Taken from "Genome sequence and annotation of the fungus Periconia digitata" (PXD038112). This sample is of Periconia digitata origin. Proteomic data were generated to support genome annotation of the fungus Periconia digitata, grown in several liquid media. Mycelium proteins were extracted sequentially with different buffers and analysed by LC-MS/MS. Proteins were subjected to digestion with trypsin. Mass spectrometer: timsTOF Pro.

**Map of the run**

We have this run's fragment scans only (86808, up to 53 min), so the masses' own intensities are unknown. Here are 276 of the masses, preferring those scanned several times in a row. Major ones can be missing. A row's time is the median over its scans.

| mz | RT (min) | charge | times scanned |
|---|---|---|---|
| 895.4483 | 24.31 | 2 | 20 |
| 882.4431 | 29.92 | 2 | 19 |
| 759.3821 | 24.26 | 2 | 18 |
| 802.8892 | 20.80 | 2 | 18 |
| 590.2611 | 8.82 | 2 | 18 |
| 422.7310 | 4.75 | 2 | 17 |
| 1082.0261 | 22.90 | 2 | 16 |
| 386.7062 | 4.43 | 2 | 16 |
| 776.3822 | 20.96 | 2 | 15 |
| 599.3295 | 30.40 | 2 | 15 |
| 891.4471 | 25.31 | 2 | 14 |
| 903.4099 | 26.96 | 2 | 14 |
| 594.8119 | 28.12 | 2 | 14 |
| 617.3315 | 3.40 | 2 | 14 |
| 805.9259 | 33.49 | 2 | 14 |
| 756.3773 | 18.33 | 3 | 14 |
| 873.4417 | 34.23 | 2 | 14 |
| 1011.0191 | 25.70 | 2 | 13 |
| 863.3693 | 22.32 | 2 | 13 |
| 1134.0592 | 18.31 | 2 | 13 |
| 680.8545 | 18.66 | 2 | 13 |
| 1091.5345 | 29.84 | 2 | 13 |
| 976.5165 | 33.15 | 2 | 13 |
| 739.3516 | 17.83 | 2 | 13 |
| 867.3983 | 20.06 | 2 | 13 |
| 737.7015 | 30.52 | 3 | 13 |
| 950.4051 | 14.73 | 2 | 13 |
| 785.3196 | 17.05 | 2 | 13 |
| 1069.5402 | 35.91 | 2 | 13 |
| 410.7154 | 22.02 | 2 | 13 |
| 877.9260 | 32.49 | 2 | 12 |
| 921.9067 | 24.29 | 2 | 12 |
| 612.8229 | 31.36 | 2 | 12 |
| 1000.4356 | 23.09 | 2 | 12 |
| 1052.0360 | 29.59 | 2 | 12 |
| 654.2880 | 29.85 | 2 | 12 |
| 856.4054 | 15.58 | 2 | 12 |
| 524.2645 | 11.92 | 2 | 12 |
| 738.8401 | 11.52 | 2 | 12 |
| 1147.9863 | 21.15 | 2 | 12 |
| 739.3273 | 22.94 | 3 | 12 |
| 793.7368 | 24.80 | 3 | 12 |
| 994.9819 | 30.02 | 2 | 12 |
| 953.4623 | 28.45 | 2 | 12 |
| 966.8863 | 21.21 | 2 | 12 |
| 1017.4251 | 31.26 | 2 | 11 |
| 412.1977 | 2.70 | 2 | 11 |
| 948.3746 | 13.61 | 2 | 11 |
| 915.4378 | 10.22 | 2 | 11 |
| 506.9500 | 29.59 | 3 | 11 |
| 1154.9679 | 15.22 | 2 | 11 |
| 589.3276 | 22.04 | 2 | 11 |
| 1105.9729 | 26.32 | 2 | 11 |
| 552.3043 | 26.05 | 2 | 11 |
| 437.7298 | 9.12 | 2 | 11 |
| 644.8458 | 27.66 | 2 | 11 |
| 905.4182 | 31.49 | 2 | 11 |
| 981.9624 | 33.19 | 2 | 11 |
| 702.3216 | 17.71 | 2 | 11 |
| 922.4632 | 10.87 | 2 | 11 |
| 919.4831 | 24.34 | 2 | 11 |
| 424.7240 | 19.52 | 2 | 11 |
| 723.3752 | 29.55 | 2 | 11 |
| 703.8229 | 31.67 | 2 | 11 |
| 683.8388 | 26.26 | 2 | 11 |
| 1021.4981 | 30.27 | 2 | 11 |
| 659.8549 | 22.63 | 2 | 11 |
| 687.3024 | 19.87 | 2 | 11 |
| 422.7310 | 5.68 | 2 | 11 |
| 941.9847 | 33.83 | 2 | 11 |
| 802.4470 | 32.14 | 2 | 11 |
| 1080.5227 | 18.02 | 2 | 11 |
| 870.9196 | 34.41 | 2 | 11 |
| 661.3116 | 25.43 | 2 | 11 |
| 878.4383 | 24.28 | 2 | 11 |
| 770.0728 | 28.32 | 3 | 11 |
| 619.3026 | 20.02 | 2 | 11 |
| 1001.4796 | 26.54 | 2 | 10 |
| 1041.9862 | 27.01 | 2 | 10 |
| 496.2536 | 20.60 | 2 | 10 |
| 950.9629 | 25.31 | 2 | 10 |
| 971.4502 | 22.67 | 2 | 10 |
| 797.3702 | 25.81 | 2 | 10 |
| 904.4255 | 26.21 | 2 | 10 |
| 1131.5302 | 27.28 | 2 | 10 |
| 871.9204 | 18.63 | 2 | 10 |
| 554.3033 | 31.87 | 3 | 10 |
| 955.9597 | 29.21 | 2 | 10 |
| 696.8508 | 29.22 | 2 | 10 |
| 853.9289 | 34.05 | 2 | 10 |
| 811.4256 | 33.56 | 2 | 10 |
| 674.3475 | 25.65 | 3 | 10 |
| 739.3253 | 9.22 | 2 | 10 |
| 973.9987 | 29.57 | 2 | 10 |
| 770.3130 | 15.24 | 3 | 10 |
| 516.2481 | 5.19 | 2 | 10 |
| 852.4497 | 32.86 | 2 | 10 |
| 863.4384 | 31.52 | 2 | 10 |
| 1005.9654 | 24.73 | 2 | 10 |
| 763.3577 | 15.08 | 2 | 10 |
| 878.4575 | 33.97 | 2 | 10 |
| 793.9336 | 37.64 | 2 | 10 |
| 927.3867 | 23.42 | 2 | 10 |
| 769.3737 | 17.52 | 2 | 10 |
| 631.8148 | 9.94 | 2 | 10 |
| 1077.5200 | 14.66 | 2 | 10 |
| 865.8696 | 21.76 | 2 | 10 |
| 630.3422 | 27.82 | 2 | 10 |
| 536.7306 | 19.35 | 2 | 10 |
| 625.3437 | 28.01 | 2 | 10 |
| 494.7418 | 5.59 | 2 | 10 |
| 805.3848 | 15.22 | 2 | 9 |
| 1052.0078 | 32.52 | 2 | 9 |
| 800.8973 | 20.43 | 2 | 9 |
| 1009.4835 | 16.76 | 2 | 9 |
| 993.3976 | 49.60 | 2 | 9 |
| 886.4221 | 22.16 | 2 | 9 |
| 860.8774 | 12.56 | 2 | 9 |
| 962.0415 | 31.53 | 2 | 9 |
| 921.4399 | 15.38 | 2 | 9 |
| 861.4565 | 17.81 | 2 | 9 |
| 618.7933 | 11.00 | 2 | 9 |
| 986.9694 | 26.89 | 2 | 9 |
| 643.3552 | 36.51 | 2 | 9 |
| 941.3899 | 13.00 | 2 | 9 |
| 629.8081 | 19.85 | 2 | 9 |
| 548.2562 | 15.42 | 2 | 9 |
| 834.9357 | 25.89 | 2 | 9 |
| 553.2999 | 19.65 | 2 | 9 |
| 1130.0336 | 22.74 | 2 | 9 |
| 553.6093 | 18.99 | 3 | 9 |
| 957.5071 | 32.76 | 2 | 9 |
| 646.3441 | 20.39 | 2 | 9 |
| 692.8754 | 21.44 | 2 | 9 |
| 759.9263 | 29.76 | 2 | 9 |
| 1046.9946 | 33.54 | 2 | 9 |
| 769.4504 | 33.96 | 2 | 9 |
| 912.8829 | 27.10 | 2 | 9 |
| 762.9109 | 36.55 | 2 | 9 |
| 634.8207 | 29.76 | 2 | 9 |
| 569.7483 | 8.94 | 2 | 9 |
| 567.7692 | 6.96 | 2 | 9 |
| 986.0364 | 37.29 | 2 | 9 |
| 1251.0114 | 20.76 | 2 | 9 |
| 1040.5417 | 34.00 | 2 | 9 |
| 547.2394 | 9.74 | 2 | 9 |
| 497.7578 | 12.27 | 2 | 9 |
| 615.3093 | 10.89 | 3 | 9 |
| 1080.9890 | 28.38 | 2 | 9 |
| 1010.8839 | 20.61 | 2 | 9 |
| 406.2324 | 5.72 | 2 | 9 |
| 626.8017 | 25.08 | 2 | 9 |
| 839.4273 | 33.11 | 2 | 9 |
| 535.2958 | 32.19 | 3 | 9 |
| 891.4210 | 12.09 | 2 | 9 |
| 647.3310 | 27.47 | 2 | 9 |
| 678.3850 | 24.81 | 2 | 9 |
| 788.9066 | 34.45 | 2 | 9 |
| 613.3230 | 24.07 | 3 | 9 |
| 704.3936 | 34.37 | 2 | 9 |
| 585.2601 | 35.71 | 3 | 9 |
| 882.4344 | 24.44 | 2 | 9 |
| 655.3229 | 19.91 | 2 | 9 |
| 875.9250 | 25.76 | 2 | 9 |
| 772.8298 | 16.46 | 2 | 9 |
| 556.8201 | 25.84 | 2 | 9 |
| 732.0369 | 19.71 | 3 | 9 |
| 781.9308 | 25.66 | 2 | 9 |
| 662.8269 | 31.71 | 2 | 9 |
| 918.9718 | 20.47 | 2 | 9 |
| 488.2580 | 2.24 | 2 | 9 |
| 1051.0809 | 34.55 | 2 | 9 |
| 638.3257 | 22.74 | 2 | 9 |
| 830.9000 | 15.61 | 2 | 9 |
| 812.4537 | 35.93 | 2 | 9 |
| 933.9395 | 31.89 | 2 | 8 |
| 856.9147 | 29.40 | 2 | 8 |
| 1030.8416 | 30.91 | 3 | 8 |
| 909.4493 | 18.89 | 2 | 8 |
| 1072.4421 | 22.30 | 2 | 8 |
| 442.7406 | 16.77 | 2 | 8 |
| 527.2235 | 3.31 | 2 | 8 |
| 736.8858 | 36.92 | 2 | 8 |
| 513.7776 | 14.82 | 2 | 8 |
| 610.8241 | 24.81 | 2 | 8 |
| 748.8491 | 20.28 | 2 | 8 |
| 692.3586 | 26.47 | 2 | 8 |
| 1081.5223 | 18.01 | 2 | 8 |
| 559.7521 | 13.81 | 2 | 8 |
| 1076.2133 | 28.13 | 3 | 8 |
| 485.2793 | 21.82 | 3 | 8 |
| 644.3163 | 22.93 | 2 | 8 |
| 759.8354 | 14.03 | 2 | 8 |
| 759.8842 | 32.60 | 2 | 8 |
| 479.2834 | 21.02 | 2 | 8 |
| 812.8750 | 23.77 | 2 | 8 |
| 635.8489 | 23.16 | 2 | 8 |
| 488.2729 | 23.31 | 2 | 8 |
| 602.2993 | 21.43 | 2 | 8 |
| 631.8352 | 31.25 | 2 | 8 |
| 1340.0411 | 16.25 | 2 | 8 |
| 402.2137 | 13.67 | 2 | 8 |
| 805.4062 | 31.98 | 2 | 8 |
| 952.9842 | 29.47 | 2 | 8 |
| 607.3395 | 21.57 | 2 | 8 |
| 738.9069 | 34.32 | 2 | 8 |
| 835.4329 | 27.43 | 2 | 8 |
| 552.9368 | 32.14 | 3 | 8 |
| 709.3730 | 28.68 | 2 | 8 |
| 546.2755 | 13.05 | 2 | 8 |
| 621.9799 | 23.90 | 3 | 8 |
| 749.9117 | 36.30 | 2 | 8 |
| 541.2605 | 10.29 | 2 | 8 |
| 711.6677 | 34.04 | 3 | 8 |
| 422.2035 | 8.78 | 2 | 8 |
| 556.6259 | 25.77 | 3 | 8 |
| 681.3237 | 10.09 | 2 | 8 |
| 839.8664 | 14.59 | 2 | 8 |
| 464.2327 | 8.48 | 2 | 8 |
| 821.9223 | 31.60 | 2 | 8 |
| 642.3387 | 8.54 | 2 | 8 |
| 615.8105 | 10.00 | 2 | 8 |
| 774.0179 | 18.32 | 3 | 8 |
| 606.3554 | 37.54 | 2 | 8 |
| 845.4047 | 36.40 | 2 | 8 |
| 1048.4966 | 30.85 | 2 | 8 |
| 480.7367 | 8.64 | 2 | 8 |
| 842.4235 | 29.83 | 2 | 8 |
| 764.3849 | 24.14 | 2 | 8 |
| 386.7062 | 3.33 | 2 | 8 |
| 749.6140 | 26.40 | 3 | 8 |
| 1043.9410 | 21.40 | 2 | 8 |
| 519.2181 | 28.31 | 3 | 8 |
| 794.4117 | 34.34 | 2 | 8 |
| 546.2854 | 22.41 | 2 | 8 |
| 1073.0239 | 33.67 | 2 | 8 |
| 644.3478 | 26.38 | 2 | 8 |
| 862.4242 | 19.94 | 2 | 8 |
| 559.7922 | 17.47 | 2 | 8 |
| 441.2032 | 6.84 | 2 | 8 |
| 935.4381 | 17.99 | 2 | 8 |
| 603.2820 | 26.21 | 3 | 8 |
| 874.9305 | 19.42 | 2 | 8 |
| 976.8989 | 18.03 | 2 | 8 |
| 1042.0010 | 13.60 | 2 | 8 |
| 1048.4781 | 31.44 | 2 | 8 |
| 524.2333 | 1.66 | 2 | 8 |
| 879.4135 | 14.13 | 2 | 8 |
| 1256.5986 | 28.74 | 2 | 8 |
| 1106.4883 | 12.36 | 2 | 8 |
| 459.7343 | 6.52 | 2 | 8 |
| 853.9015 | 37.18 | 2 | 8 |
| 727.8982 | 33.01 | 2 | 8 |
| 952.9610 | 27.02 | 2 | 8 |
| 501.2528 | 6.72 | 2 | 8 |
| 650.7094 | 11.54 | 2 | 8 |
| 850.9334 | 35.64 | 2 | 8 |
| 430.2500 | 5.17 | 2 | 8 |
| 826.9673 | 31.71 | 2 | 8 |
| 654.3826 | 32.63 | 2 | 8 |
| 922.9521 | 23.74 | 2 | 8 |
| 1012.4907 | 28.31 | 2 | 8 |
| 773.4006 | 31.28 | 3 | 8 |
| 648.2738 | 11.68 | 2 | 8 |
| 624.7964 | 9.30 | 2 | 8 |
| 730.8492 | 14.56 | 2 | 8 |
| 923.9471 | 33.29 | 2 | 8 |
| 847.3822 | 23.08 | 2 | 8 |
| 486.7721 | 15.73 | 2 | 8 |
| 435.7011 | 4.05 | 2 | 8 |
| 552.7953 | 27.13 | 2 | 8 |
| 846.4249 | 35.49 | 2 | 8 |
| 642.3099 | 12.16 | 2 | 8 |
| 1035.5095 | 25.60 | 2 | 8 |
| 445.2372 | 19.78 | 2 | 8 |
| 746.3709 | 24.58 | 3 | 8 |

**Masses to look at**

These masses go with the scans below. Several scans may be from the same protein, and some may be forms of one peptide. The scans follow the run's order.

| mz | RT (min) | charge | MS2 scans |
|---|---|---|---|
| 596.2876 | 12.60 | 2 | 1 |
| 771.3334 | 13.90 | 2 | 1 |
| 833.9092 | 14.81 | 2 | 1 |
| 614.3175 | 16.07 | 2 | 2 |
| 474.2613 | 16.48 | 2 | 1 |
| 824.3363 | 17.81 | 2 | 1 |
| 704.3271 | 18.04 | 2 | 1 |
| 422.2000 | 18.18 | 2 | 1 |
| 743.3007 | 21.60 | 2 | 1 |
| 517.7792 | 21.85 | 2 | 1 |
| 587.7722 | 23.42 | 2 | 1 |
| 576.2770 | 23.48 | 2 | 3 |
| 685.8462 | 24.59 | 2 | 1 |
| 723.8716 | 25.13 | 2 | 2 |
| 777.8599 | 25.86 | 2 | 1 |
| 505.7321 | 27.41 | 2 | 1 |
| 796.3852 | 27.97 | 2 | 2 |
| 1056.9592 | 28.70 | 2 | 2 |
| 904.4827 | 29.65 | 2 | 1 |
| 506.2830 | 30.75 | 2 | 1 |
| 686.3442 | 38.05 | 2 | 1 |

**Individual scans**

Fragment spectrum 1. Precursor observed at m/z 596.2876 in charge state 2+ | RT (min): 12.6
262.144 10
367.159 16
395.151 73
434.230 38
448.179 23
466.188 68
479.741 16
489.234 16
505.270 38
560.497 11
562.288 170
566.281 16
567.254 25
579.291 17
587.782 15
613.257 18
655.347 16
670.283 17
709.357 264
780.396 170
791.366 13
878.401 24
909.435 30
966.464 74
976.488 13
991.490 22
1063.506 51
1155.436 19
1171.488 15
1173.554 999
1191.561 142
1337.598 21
ID: QPGEAFGAATSR
Confidence: high, 99%
Not ruled out: nothing close
What each peak is: 262.144 is y2; 395.151 is b4-17; 434.230 is y4; 466.188 is b5-17; 505.270 is y5; 562.288 is y6; 587.782 is precursor-17^2; 613.257 is b6-17; 670.283 is b7-17; 709.357 is y7; 780.396 is y8; 909.435 is y9; 966.464 is y10; 1063.506 is y11; 1191.561 is precursor

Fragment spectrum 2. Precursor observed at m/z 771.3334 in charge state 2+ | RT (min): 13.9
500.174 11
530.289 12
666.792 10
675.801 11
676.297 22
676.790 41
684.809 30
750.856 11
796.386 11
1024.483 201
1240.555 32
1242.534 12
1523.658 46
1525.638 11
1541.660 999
ID: [Acetyl]-MQSEPMEHQSPAK
Confidence: fairly high, 90%
Not ruled out: nothing close
What each peak is: 500.174 is b4-18; 530.289 is y5; 675.801 is y12-18^2; 676.297 is y12-17^2; 684.809 is y12^2; 796.386 is y7; 1024.483 is y9; 1240.555 is y11; 1541.660 is precursor

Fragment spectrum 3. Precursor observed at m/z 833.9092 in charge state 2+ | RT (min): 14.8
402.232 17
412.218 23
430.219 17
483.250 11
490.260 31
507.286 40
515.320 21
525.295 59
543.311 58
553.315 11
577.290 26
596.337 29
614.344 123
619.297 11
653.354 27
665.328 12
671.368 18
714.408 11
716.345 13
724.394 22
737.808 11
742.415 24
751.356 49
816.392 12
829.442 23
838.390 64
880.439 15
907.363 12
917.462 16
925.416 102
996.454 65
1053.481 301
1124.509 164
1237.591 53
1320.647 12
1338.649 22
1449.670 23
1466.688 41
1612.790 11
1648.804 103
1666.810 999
ID: SLGATLAGASSSSSSQQK
Confidence: high, 99%
Not ruled out: nothing close
What each peak is: 402.232 is a5; 412.218 is b5-18; 430.219 is b5; 490.260 is y4; 515.320 is a6; 525.295 is b6-18; 543.311 is b6; 577.290 is y5; 596.337 is b7-18; 614.344 is b7; 619.297 is y13^2; 653.354 is b8-18; 671.368 is b8; 714.408 is a9; 724.394 is b9-18; 742.415 is b9; 751.356 is y7; 829.442 is b10; 838.390 is y8; 925.416 is y9; 996.454 is y10; 1053.481 is y11; 1124.509 is y12; 1237.591 is y13; 1320.647 is y14-18; 1338.649 is y14; 1449.670 is y16-17; 1466.688 is y16; 1666.810 is precursor

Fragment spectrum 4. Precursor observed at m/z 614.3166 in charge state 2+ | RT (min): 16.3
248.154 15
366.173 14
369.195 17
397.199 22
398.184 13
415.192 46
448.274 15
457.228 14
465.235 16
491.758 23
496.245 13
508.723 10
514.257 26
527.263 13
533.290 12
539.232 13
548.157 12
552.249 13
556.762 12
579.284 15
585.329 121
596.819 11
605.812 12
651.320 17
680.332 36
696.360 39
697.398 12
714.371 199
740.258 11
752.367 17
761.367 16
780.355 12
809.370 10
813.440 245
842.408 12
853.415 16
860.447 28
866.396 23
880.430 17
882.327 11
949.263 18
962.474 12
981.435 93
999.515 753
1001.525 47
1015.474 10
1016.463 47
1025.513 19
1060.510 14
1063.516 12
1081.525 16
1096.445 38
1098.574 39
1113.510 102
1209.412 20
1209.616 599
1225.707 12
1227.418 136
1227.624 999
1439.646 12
ID: EVWVEHVTTK
Confidence: high, 99%
Not ruled out: nothing close
What each peak is: 248.154 is y2; 366.173 is int VEH; 415.192 is b3; 448.274 is y4; 491.758 is y8-17^2; 496.245 is b4-18; 514.257 is b4; 552.249 is int WVEH; 585.329 is y5; 605.812 is precursor-17^2; 696.360 is y6-18; 714.371 is y6; 752.367 is a6; 780.355 is b6; 813.440 is y7; 962.474 is b8-18; 999.515 is y8; 1063.516 is b9-18; 1081.525 is b9; 1098.574 is y9; 1227.624 is precursor

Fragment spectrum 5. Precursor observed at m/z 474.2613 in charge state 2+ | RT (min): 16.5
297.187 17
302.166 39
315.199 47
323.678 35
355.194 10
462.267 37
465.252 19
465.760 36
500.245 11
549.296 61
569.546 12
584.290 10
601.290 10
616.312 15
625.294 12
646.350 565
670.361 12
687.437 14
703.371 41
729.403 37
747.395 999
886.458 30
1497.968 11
ID: TVTPSFPAK
Confidence: high, 99%
Not ruled out: nothing close
What each peak is: 297.187 is y3-18; 302.166 is b3; 315.199 is y3; 323.678 is y6^2; 462.267 is y4; 465.252 is precursor-18^2; 500.245 is int PSFPA; 549.296 is y5; 646.350 is y6; 747.395 is y7

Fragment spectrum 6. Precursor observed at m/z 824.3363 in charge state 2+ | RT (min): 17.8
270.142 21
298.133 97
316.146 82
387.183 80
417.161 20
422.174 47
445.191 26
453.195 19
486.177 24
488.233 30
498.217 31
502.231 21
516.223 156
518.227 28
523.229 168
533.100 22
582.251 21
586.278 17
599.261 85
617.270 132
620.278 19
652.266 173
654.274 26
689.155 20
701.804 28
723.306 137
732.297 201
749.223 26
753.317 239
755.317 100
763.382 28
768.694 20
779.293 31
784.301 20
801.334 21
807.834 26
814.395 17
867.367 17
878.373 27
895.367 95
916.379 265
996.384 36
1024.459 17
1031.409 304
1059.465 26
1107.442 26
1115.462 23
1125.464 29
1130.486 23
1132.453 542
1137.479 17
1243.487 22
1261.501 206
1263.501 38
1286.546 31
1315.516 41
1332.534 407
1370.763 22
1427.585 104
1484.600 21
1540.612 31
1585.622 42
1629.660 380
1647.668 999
ID: DSIAETDYTETC[Carbamidomethyl]SR
Confidence: high, 99%
Not ruled out: nothing close
What each peak is: 316.146 is b3; 387.183 is b4; 417.161 is int AETD; 422.174 is y3; 488.233 is a5; 498.217 is b5-18; 516.223 is b5; 523.229 is y4; 599.261 is b6-18; 617.270 is b6; 652.266 is y5; 723.306 is y12^2; 732.297 is b7; 753.317 is y6; 867.367 is a8; 895.367 is b8; 916.379 is y7; 1031.409 is y8; 1107.442 is b10-18; 1125.464 is b10; 1132.453 is y9; 1243.487 is y10-18; 1261.501 is y10; 1315.516 is y11-17; 1332.534 is y11; 1427.585 is y12-18; 1647.668 is precursor

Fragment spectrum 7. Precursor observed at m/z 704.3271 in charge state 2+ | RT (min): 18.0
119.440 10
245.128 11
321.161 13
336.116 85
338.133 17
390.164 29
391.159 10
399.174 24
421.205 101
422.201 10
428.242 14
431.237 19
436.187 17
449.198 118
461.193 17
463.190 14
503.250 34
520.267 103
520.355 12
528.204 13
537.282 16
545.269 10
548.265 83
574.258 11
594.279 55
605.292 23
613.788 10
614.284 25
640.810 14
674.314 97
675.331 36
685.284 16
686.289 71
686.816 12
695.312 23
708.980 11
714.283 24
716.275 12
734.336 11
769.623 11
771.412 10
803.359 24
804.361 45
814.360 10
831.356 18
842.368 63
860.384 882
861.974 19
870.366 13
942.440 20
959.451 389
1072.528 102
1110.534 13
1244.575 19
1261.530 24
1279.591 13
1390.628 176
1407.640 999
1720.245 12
ID: YGDLVGEENFHK
Confidence: high, 99%
Not ruled out: nothing close
What each peak is: 336.116 is b3; 391.159 is int ENF; 399.174 is int NFH; 421.205 is a4; 431.237 is y3; 449.198 is b4; 520.267 is a5; 545.269 is y4; 548.265 is b5; 594.279 is y10^2; 605.292 is b6; 613.788 is y11-18^2; 614.284 is y11-17^2; 674.314 is y5; 695.312 is precursor-18^2; 734.336 is b7; 803.359 is y6; 842.368 is y7-18; 860.384 is y7; 942.440 is y8-17; 959.451 is y8; 1072.528 is y9; 1244.575 is y11; 1261.530 is b11; 1407.640 is precursor

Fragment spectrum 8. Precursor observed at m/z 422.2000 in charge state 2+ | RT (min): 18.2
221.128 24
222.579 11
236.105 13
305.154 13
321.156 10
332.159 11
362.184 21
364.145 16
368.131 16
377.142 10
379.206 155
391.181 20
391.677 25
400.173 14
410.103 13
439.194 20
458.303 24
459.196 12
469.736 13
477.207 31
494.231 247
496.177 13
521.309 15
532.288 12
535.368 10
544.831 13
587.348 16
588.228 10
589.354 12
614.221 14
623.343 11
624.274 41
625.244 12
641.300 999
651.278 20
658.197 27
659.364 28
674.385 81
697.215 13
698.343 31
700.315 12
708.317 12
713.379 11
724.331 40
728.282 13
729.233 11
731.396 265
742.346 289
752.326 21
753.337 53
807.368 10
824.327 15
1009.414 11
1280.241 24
ID: TTFDGFR
Confidence: fairly high, 90%
Not ruled out: nothing close
What each peak is: 321.156 is y5^2; 332.159 is b3-18; 364.145 is int TFD; 379.206 is y3; 477.207 is y4-17; 494.231 is y4; 624.274 is y5-17; 641.300 is y5; 651.278 is b6-18; 724.331 is y6-18; 742.346 is y6

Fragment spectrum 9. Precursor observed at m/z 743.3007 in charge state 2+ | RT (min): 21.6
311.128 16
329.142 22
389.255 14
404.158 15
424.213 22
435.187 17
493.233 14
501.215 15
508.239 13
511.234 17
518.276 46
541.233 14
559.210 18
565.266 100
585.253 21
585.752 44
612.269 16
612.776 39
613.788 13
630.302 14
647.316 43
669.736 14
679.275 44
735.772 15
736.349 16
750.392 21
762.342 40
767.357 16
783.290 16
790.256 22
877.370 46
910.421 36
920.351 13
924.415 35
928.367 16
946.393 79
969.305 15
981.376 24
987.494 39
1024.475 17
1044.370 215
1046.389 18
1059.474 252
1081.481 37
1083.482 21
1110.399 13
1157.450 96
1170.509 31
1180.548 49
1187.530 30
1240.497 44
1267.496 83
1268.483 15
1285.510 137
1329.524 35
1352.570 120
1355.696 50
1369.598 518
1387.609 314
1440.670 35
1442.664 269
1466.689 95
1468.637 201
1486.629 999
ID: EAQLS[Phospho]DDEEELK
Confidence: high, 99%
Not ruled out: nothing close
What each peak is: 311.128 is b3-18; 329.142 is b3; 424.213 is b4-18; 501.215 is int EEEL; 518.276 is y4; 647.316 is y5; 762.342 is y6; 877.370 is y7; 946.393 is y8-98; 1044.370 is y8; 1059.474 is y9-98; 1157.450 is y9; 1187.530 is y10-98; 1267.496 is y10-18; 1268.483 is y10-17; 1285.510 is y10

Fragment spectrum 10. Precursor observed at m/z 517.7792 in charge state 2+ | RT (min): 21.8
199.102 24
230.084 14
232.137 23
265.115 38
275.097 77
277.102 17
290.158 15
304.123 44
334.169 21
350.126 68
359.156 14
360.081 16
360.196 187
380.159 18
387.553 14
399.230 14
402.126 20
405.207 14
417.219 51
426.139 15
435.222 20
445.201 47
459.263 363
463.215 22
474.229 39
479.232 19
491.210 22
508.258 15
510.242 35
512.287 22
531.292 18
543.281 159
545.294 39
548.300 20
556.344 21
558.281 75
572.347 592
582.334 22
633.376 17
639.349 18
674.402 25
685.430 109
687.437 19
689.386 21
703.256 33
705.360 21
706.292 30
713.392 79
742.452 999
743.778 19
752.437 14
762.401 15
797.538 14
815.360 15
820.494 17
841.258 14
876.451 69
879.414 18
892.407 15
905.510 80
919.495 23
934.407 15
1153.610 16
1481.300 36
ID: EYGLIVQGR
Confidence: high, 99%
Not ruled out: nothing close
What each peak is: 232.137 is y2; 265.115 is a2; 275.097 is b2-18; 360.196 is y3; 435.222 is a4; 445.201 is b4-18; 459.263 is y4; 463.215 is b4; 572.347 is y5; 685.430 is y6; 742.452 is y7; 905.510 is y8

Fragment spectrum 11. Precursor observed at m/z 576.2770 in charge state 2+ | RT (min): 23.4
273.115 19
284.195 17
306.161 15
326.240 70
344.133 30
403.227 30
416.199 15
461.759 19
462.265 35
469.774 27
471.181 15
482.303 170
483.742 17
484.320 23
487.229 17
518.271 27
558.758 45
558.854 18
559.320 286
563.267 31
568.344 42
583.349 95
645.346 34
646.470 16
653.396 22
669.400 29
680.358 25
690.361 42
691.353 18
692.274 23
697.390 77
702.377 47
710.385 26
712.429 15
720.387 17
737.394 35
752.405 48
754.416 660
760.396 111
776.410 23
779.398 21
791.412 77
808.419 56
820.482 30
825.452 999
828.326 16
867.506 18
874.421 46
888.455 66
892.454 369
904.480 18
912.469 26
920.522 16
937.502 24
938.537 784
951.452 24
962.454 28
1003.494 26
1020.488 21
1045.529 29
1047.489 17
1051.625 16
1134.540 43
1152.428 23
ID: MQTTMPPFAK
Confidence: fairly high, 85%
Not ruled out: anything else - very low, 15%
What each peak is: 462.265 is y4; 559.320 is y5; 690.361 is y6; 791.412 is y7; 892.454 is y8; 1003.494 is y9-17

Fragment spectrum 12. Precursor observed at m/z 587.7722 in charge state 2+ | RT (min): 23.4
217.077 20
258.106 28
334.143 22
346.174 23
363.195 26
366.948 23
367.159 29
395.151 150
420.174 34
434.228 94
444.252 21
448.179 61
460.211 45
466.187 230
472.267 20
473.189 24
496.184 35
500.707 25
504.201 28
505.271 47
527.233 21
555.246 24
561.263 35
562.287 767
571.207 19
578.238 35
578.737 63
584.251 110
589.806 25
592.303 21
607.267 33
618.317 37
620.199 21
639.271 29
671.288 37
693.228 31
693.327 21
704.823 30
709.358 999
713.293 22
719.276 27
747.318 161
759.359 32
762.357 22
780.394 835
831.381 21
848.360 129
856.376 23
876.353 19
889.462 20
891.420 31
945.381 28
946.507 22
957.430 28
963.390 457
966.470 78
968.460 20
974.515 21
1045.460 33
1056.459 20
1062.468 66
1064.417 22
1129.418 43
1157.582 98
Compared with scan 1, this peptide measures about 17.03 Da lighter. Shared peaks include scan 1's y4, y5, y6, y7, y8 and y10.
ID: [Gln->pyro-Glu]-QPGEAFGAATSR
Confidence: high, 99%
Not ruled out: nothing close
What each peak is: 258.106 is int GEA; 346.174 is y3-17; 363.195 is y3; 367.159 is a4; 395.151 is b4; 434.228 is y4; 448.179 is b5-18; 466.187 is b5; 505.271 is y5; 562.287 is y6; 709.358 is y7; 780.394 is y8; 891.420 is y9-18; 966.470 is y10

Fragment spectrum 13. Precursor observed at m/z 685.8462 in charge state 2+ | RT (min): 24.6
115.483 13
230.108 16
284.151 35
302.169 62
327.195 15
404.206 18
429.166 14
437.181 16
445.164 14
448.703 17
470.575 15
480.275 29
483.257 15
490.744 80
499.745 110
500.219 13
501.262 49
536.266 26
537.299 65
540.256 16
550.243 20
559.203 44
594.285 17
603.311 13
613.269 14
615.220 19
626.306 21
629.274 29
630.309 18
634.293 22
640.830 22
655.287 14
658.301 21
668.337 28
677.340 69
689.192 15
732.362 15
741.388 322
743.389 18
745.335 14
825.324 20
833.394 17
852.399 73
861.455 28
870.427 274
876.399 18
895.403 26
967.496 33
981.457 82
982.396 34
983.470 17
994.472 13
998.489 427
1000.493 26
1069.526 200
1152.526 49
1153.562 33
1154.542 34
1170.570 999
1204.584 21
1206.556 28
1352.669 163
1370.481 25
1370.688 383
ID: TVTAQEGFGGLYK
Confidence: high, 99%
Not ruled out: nothing close
What each peak is: 302.169 is b3; 480.275 is y4; 483.257 is b5-18; 490.744 is y9-18^2; 499.745 is y9^2; 501.262 is b5; 537.299 is y5; 613.269 is b6-17; 630.309 is b6; 677.340 is precursor-17^2; 741.388 is y7; 870.427 is y8; 981.457 is y9-17; 998.489 is y9; 1069.526 is y10; 1170.570 is y11; 1206.556 is b12-18; 1370.688 is precursor

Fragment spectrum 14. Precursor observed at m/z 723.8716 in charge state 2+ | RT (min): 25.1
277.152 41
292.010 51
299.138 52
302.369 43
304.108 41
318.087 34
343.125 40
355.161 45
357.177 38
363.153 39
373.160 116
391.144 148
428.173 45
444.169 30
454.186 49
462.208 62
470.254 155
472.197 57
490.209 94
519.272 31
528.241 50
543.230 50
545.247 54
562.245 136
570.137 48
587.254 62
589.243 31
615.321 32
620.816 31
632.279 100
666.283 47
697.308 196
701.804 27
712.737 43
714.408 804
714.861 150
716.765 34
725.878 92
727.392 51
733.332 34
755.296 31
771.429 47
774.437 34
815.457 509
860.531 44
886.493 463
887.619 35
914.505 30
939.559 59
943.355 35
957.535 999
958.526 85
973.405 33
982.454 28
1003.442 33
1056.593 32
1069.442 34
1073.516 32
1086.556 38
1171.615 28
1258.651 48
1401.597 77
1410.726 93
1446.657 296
ID: STSDVAATPEILSR
Confidence: high, 99%
Not ruled out: nothing close
What each peak is: 391.144 is b4; 470.254 is y9-18^2; 472.197 is b5-18; 490.209 is b5; 543.230 is b6-18; 620.816 is y12-18^2; 632.279 is b7; 714.408 is y6; 714.861 is precursor-18^2; 733.332 is b8; 815.457 is y7; 886.493 is y8; 957.535 is y9; 1056.593 is y10; 1171.615 is y11; 1258.651 is y12

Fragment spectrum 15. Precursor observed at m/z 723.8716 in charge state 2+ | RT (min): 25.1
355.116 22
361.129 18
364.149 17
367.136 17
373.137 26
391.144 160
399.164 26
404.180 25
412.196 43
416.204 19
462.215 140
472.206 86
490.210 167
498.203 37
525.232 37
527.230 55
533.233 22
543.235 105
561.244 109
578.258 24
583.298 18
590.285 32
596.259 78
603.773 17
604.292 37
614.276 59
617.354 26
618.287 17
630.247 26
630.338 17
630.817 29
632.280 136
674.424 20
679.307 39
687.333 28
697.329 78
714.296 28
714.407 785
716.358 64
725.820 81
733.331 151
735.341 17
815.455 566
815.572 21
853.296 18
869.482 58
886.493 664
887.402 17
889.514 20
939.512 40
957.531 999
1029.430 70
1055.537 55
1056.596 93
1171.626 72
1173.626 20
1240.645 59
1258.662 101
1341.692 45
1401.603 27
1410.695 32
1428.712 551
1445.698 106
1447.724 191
Same precursor as scan 14 and at about the same time. Recurring here: scan 14's b8, y6, y7, y8, y9, y10, y11 and y12.
ID: STSDVAATPEILSR
Confidence: high, 99%
Not ruled out: nothing close
What each peak is: 373.137 is b4-18; 391.144 is b4; 462.215 is a5; 472.206 is b5-18; 490.210 is b5; 543.235 is b6-18; 561.244 is b6; 604.292 is a7; 614.276 is b7-18; 617.354 is y5; 632.280 is b7; 714.407 is y6; 733.331 is b8; 815.455 is y7; 886.493 is y8; 939.512 is y9-18; 957.531 is y9; 1056.596 is y10; 1171.626 is y11; 1240.645 is y12-18; 1258.662 is y12; 1341.692 is y13-18

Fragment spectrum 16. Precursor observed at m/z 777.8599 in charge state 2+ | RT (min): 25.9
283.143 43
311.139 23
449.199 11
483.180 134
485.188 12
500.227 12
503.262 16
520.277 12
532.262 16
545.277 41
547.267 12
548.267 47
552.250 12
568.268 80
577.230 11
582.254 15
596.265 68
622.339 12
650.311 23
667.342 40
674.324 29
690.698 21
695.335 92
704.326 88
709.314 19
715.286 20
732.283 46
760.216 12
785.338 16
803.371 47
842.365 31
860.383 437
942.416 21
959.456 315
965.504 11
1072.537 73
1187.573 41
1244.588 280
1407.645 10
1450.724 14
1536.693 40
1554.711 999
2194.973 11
Relative to scan 7, the neutral mass is about 147.07 Da heavier. The peaks in common include that scan's y4, y5, y6, y7, y8, y9 and y11. Shifted by that mass: that scan's b3 to 483.180 (b4 here), b4 to 596.265 (b5 here), b5 to 695.335 (b6 here).
ID: FYGDLVGEENFHK
Confidence: high, 99%
Not ruled out: nothing close
What each peak is: 283.143 is a2; 311.139 is b2; 449.199 is int YGDL; 483.180 is b4; 545.277 is y4; 596.265 is b5; 667.342 is a6; 674.324 is y5; 695.335 is b6; 704.326 is y12^2; 785.338 is y6-18; 803.371 is y6; 842.365 is y7-18; 860.383 is y7; 942.416 is y8-17; 959.456 is y8; 1072.537 is y9; 1187.573 is y10; 1244.588 is y11; 1407.645 is y12; 1554.711 is precursor

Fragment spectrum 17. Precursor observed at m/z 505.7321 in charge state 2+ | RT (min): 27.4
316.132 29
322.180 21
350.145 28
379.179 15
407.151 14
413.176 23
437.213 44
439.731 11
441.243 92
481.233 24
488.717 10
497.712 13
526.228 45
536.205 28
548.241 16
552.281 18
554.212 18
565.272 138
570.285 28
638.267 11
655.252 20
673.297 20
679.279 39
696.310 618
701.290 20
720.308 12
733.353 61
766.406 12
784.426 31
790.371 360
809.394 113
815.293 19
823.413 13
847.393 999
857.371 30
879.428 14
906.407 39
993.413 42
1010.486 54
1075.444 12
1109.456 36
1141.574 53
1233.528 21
ID: YGGYEFFK
Confidence: high, 99%
Not ruled out: nothing close
What each peak is: 407.151 is int GGYE; 441.243 is y3; 552.281 is y4-18; 570.285 is y4; 733.353 is y5; 790.371 is y6; 847.393 is y7
Likely co-fragmented peptide: DSIMQDFR/2 at m/z 506.23, with 437.213 is y3; 565.272 is y4; 696.310 is y5; 809.394 is y6

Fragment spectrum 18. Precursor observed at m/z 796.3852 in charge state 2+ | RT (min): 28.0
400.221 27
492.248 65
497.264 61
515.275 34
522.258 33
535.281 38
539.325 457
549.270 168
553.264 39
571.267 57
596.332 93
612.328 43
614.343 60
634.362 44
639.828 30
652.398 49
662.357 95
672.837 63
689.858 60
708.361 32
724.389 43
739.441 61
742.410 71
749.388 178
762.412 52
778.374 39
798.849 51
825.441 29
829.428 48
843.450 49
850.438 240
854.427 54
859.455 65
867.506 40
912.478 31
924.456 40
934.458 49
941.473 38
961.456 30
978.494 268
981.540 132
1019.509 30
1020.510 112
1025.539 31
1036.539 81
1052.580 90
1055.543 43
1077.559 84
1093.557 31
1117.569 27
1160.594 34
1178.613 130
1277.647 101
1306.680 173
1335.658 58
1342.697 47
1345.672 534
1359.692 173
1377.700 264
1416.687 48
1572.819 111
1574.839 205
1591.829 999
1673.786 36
ID: SSAPDLGAEGAVGSPFK with an M+2 precursor
Confidence: low, 60%
Not ruled out: anything else - low, 40%
What each peak is: 535.281 is y5; 553.264 is b6-18; 571.267 is b6; 634.362 is y6; 672.837 is y14^2; 708.361 is y15^2; 762.412 is y8; 1019.509 is y11; 1020.510 is y11 isotope

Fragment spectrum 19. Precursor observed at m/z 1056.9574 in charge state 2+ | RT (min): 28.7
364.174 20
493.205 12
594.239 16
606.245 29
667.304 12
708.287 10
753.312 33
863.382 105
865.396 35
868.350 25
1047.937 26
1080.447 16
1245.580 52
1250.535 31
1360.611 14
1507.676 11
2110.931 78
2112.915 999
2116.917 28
ID: GEQQYFDPDGIPTATEGC[Carbamidomethyl]K
Confidence: fairly high, 90%
Not ruled out: nothing close
What each peak is: 493.205 is y4; 606.245 is b5; 753.312 is b6; 863.382 is y8; 868.350 is b7; 1047.937 is precursor-18^2; 1080.447 is b9; 1245.580 is y12; 1250.535 is b11; 1360.611 is y13; 1507.676 is y14; 2112.915 is precursor

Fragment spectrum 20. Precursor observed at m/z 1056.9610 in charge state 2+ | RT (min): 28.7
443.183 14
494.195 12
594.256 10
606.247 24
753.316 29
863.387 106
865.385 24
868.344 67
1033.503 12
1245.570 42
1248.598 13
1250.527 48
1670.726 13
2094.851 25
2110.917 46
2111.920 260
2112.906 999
The same precursor as scan 19 and at about the same time. The peaks in common include that scan's b5, b6, b7, b11, y8 and y12.
ID: GEQQYFDPDGIPTATEGC[Carbamidomethyl]K
Confidence: fairly high, 90%
Not ruled out: nothing close
What each peak is: 443.183 is b4; 594.256 is y5; 606.247 is b5; 753.316 is b6; 863.387 is y8; 868.344 is b7; 1033.503 is y10; 1245.570 is y12; 1250.527 is b11; 1670.726 is y15; 2112.906 is precursor

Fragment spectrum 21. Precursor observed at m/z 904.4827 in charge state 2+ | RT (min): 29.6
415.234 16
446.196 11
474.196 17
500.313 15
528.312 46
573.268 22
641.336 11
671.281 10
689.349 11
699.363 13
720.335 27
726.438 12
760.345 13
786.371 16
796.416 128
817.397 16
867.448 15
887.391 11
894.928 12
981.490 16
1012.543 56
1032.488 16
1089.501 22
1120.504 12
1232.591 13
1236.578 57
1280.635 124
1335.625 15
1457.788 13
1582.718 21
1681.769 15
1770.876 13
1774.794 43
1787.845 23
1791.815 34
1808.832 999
ID: LIMGLPTTGGAPPPQETK
Confidence: fairly high, 90%
Not ruled out: nothing close
What each peak is: 415.234 is b4; 528.312 is b5; 699.363 is y6; 796.416 is y7; 867.448 is y8; 981.490 is y10; 1012.543 is b11; 1280.635 is y13

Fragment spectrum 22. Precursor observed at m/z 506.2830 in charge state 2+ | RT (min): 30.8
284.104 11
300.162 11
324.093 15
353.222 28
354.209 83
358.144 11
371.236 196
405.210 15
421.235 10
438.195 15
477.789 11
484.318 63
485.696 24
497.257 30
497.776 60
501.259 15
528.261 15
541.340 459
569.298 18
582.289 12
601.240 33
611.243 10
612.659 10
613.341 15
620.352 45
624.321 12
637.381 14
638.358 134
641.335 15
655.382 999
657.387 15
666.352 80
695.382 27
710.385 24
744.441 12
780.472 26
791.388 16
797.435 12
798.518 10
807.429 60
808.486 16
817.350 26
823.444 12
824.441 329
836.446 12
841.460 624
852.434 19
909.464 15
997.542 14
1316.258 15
ID: GLWNGLPVR
Confidence: high, 99%
Not ruled out: nothing close
What each peak is: 354.209 is y3-17; 371.236 is y3; 421.235 is y7^2; 484.318 is y4; 497.776 is precursor-17^2; 541.340 is y5; 613.341 is a6; 638.358 is y6-17; 641.335 is b6; 655.382 is y6; 824.441 is y7-17; 841.460 is y7

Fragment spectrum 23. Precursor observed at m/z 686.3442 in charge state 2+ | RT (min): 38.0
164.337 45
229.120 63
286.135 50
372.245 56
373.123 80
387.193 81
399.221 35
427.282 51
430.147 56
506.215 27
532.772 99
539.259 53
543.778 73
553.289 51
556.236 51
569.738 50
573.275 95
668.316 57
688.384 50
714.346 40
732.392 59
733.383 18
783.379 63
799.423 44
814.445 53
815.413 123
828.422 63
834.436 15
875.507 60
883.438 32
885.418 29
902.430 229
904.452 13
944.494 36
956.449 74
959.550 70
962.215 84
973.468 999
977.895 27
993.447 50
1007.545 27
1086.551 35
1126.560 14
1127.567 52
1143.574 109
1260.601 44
ID: DLGIASELWDPR
Confidence: high, 99%
Not ruled out: nothing close
What each peak is: 229.120 is b2; 286.135 is b3; 387.193 is y3; 399.221 is b4; 543.778 is y9^2; 573.275 is y4; 668.316 is b7-18; 799.423 is b8; 902.430 is y7; 956.449 is y8-17; 973.468 is y8; 1086.551 is y9; 1143.574 is y10

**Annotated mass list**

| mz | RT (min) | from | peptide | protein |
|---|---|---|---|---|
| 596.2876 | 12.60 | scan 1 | QPGEAFGAATSR | Mitochondrial phosphate carrier protein 2 (A0A9W4U687) |
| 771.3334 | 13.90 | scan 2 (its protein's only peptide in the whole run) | [Acetyl]-MQSEPMEHQSPAK | Peptidyl-prolyl cis-trans isomerase-like 1 (A0A9W4XWY3) (rests on one peptide) |
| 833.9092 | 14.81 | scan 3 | SLGATLAGASSSSSSQQK | DUF7918 domain-containing protein (A0A9W4USF3) |
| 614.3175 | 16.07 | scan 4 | EVWVEHVTTK | Mitochondrial genome maintenance protein MGM101 (A0A9W4UP98) |
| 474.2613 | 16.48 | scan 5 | TVTPSFPAK | Mitochondrial genome maintenance protein MGM101 (A0A9W4UP98) |
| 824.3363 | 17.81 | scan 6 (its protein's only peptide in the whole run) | DSIAETDYTETC[Carbamidomethyl]SR | Vacuolar protein sorting-associated protein 28 (A0A9W4XVH4) (rests on one peptide) |
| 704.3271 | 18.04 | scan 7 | YGDLVGEENFHK | Mitochondrial phosphate carrier protein 2 (A0A9W4U687) |
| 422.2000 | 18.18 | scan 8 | TTFDGFR | Mitochondrial phosphate carrier protein 2 (A0A9W4U687) |
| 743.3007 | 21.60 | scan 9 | EAQLS[Phospho]DDEEELK | DUF7918 domain-containing protein (A0A9W4USF3) |
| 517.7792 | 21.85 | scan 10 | EYGLIVQGR | Mitochondrial genome maintenance protein MGM101 (A0A9W4UP98) |
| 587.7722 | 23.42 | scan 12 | [Gln->pyro-Glu]-QPGEAFGAATSR | Mitochondrial phosphate carrier protein 2 (A0A9W4U687) |
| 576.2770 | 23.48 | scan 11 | MQTTMPPFAK | Mitochondrial phosphate carrier protein 2 (A0A9W4U687) |
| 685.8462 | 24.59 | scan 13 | TVTAQEGFGGLYK | Mitochondrial phosphate carrier protein 2 (A0A9W4U687) |
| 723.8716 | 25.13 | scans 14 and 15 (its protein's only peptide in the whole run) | STSDVAATPEILSR | N-acetyltransferase domain-containing protein (A0A9W4XSM2) (rests on one peptide) |
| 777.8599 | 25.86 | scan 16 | FYGDLVGEENFHK | Mitochondrial phosphate carrier protein 2 (A0A9W4U687) |
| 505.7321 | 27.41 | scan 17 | YGGYEFFK | Mitochondrial phosphate carrier protein 2 (A0A9W4U687) |
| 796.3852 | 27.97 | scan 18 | SSAPDLGAEGAVGSPFK with an M+2 precursor (uncertain) | DUF7918 domain-containing protein (A0A9W4USF3), if the peptide is right |
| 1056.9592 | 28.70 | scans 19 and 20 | GEQQYFDPDGIPTATEGC[Carbamidomethyl]K | Mitochondrial genome maintenance protein MGM101 (A0A9W4UP98) |
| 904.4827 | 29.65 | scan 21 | LIMGLPTTGGAPPPQETK | Mitochondrial phosphate carrier protein 2 (A0A9W4U687) |
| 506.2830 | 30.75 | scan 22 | GLWNGLPVR | Mitochondrial phosphate carrier protein 2 (A0A9W4U687) |
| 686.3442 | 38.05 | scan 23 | DLGIASELWDPR | Mitochondrial genome maintenance protein MGM101 (A0A9W4UP98) |

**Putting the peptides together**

- Scans 1, 7, 8, 11, 12, 13, 16, 17, 21 and 22: 9 peptides of Mitochondrial phosphate carrier protein 2 (PDIGIT_LOCUS2188, A0A9W4U687). These scans cover residues 163-170, 172-184, 215-244, 321-332, 341-349 and 369-386 of its 386 residues.
- Scans 3 and 9: 2 peptides of DUF7918 domain-containing protein (PDIGIT_LOCUS13291, A0A9W4USF3). These scans cover residues 372-383 and 704-721 of its 746 residues. Scan 18 may belong here too.
- Scans 4, 5, 10, 19, 20 and 23: 5 peptides of Mitochondrial genome maintenance protein MGM101 (PDIGIT_LOCUS13594, A0A9W4UP98). These scans cover residues 90-98, 217-225, 232-250, 260-271 and 283-292 of its 313 residues.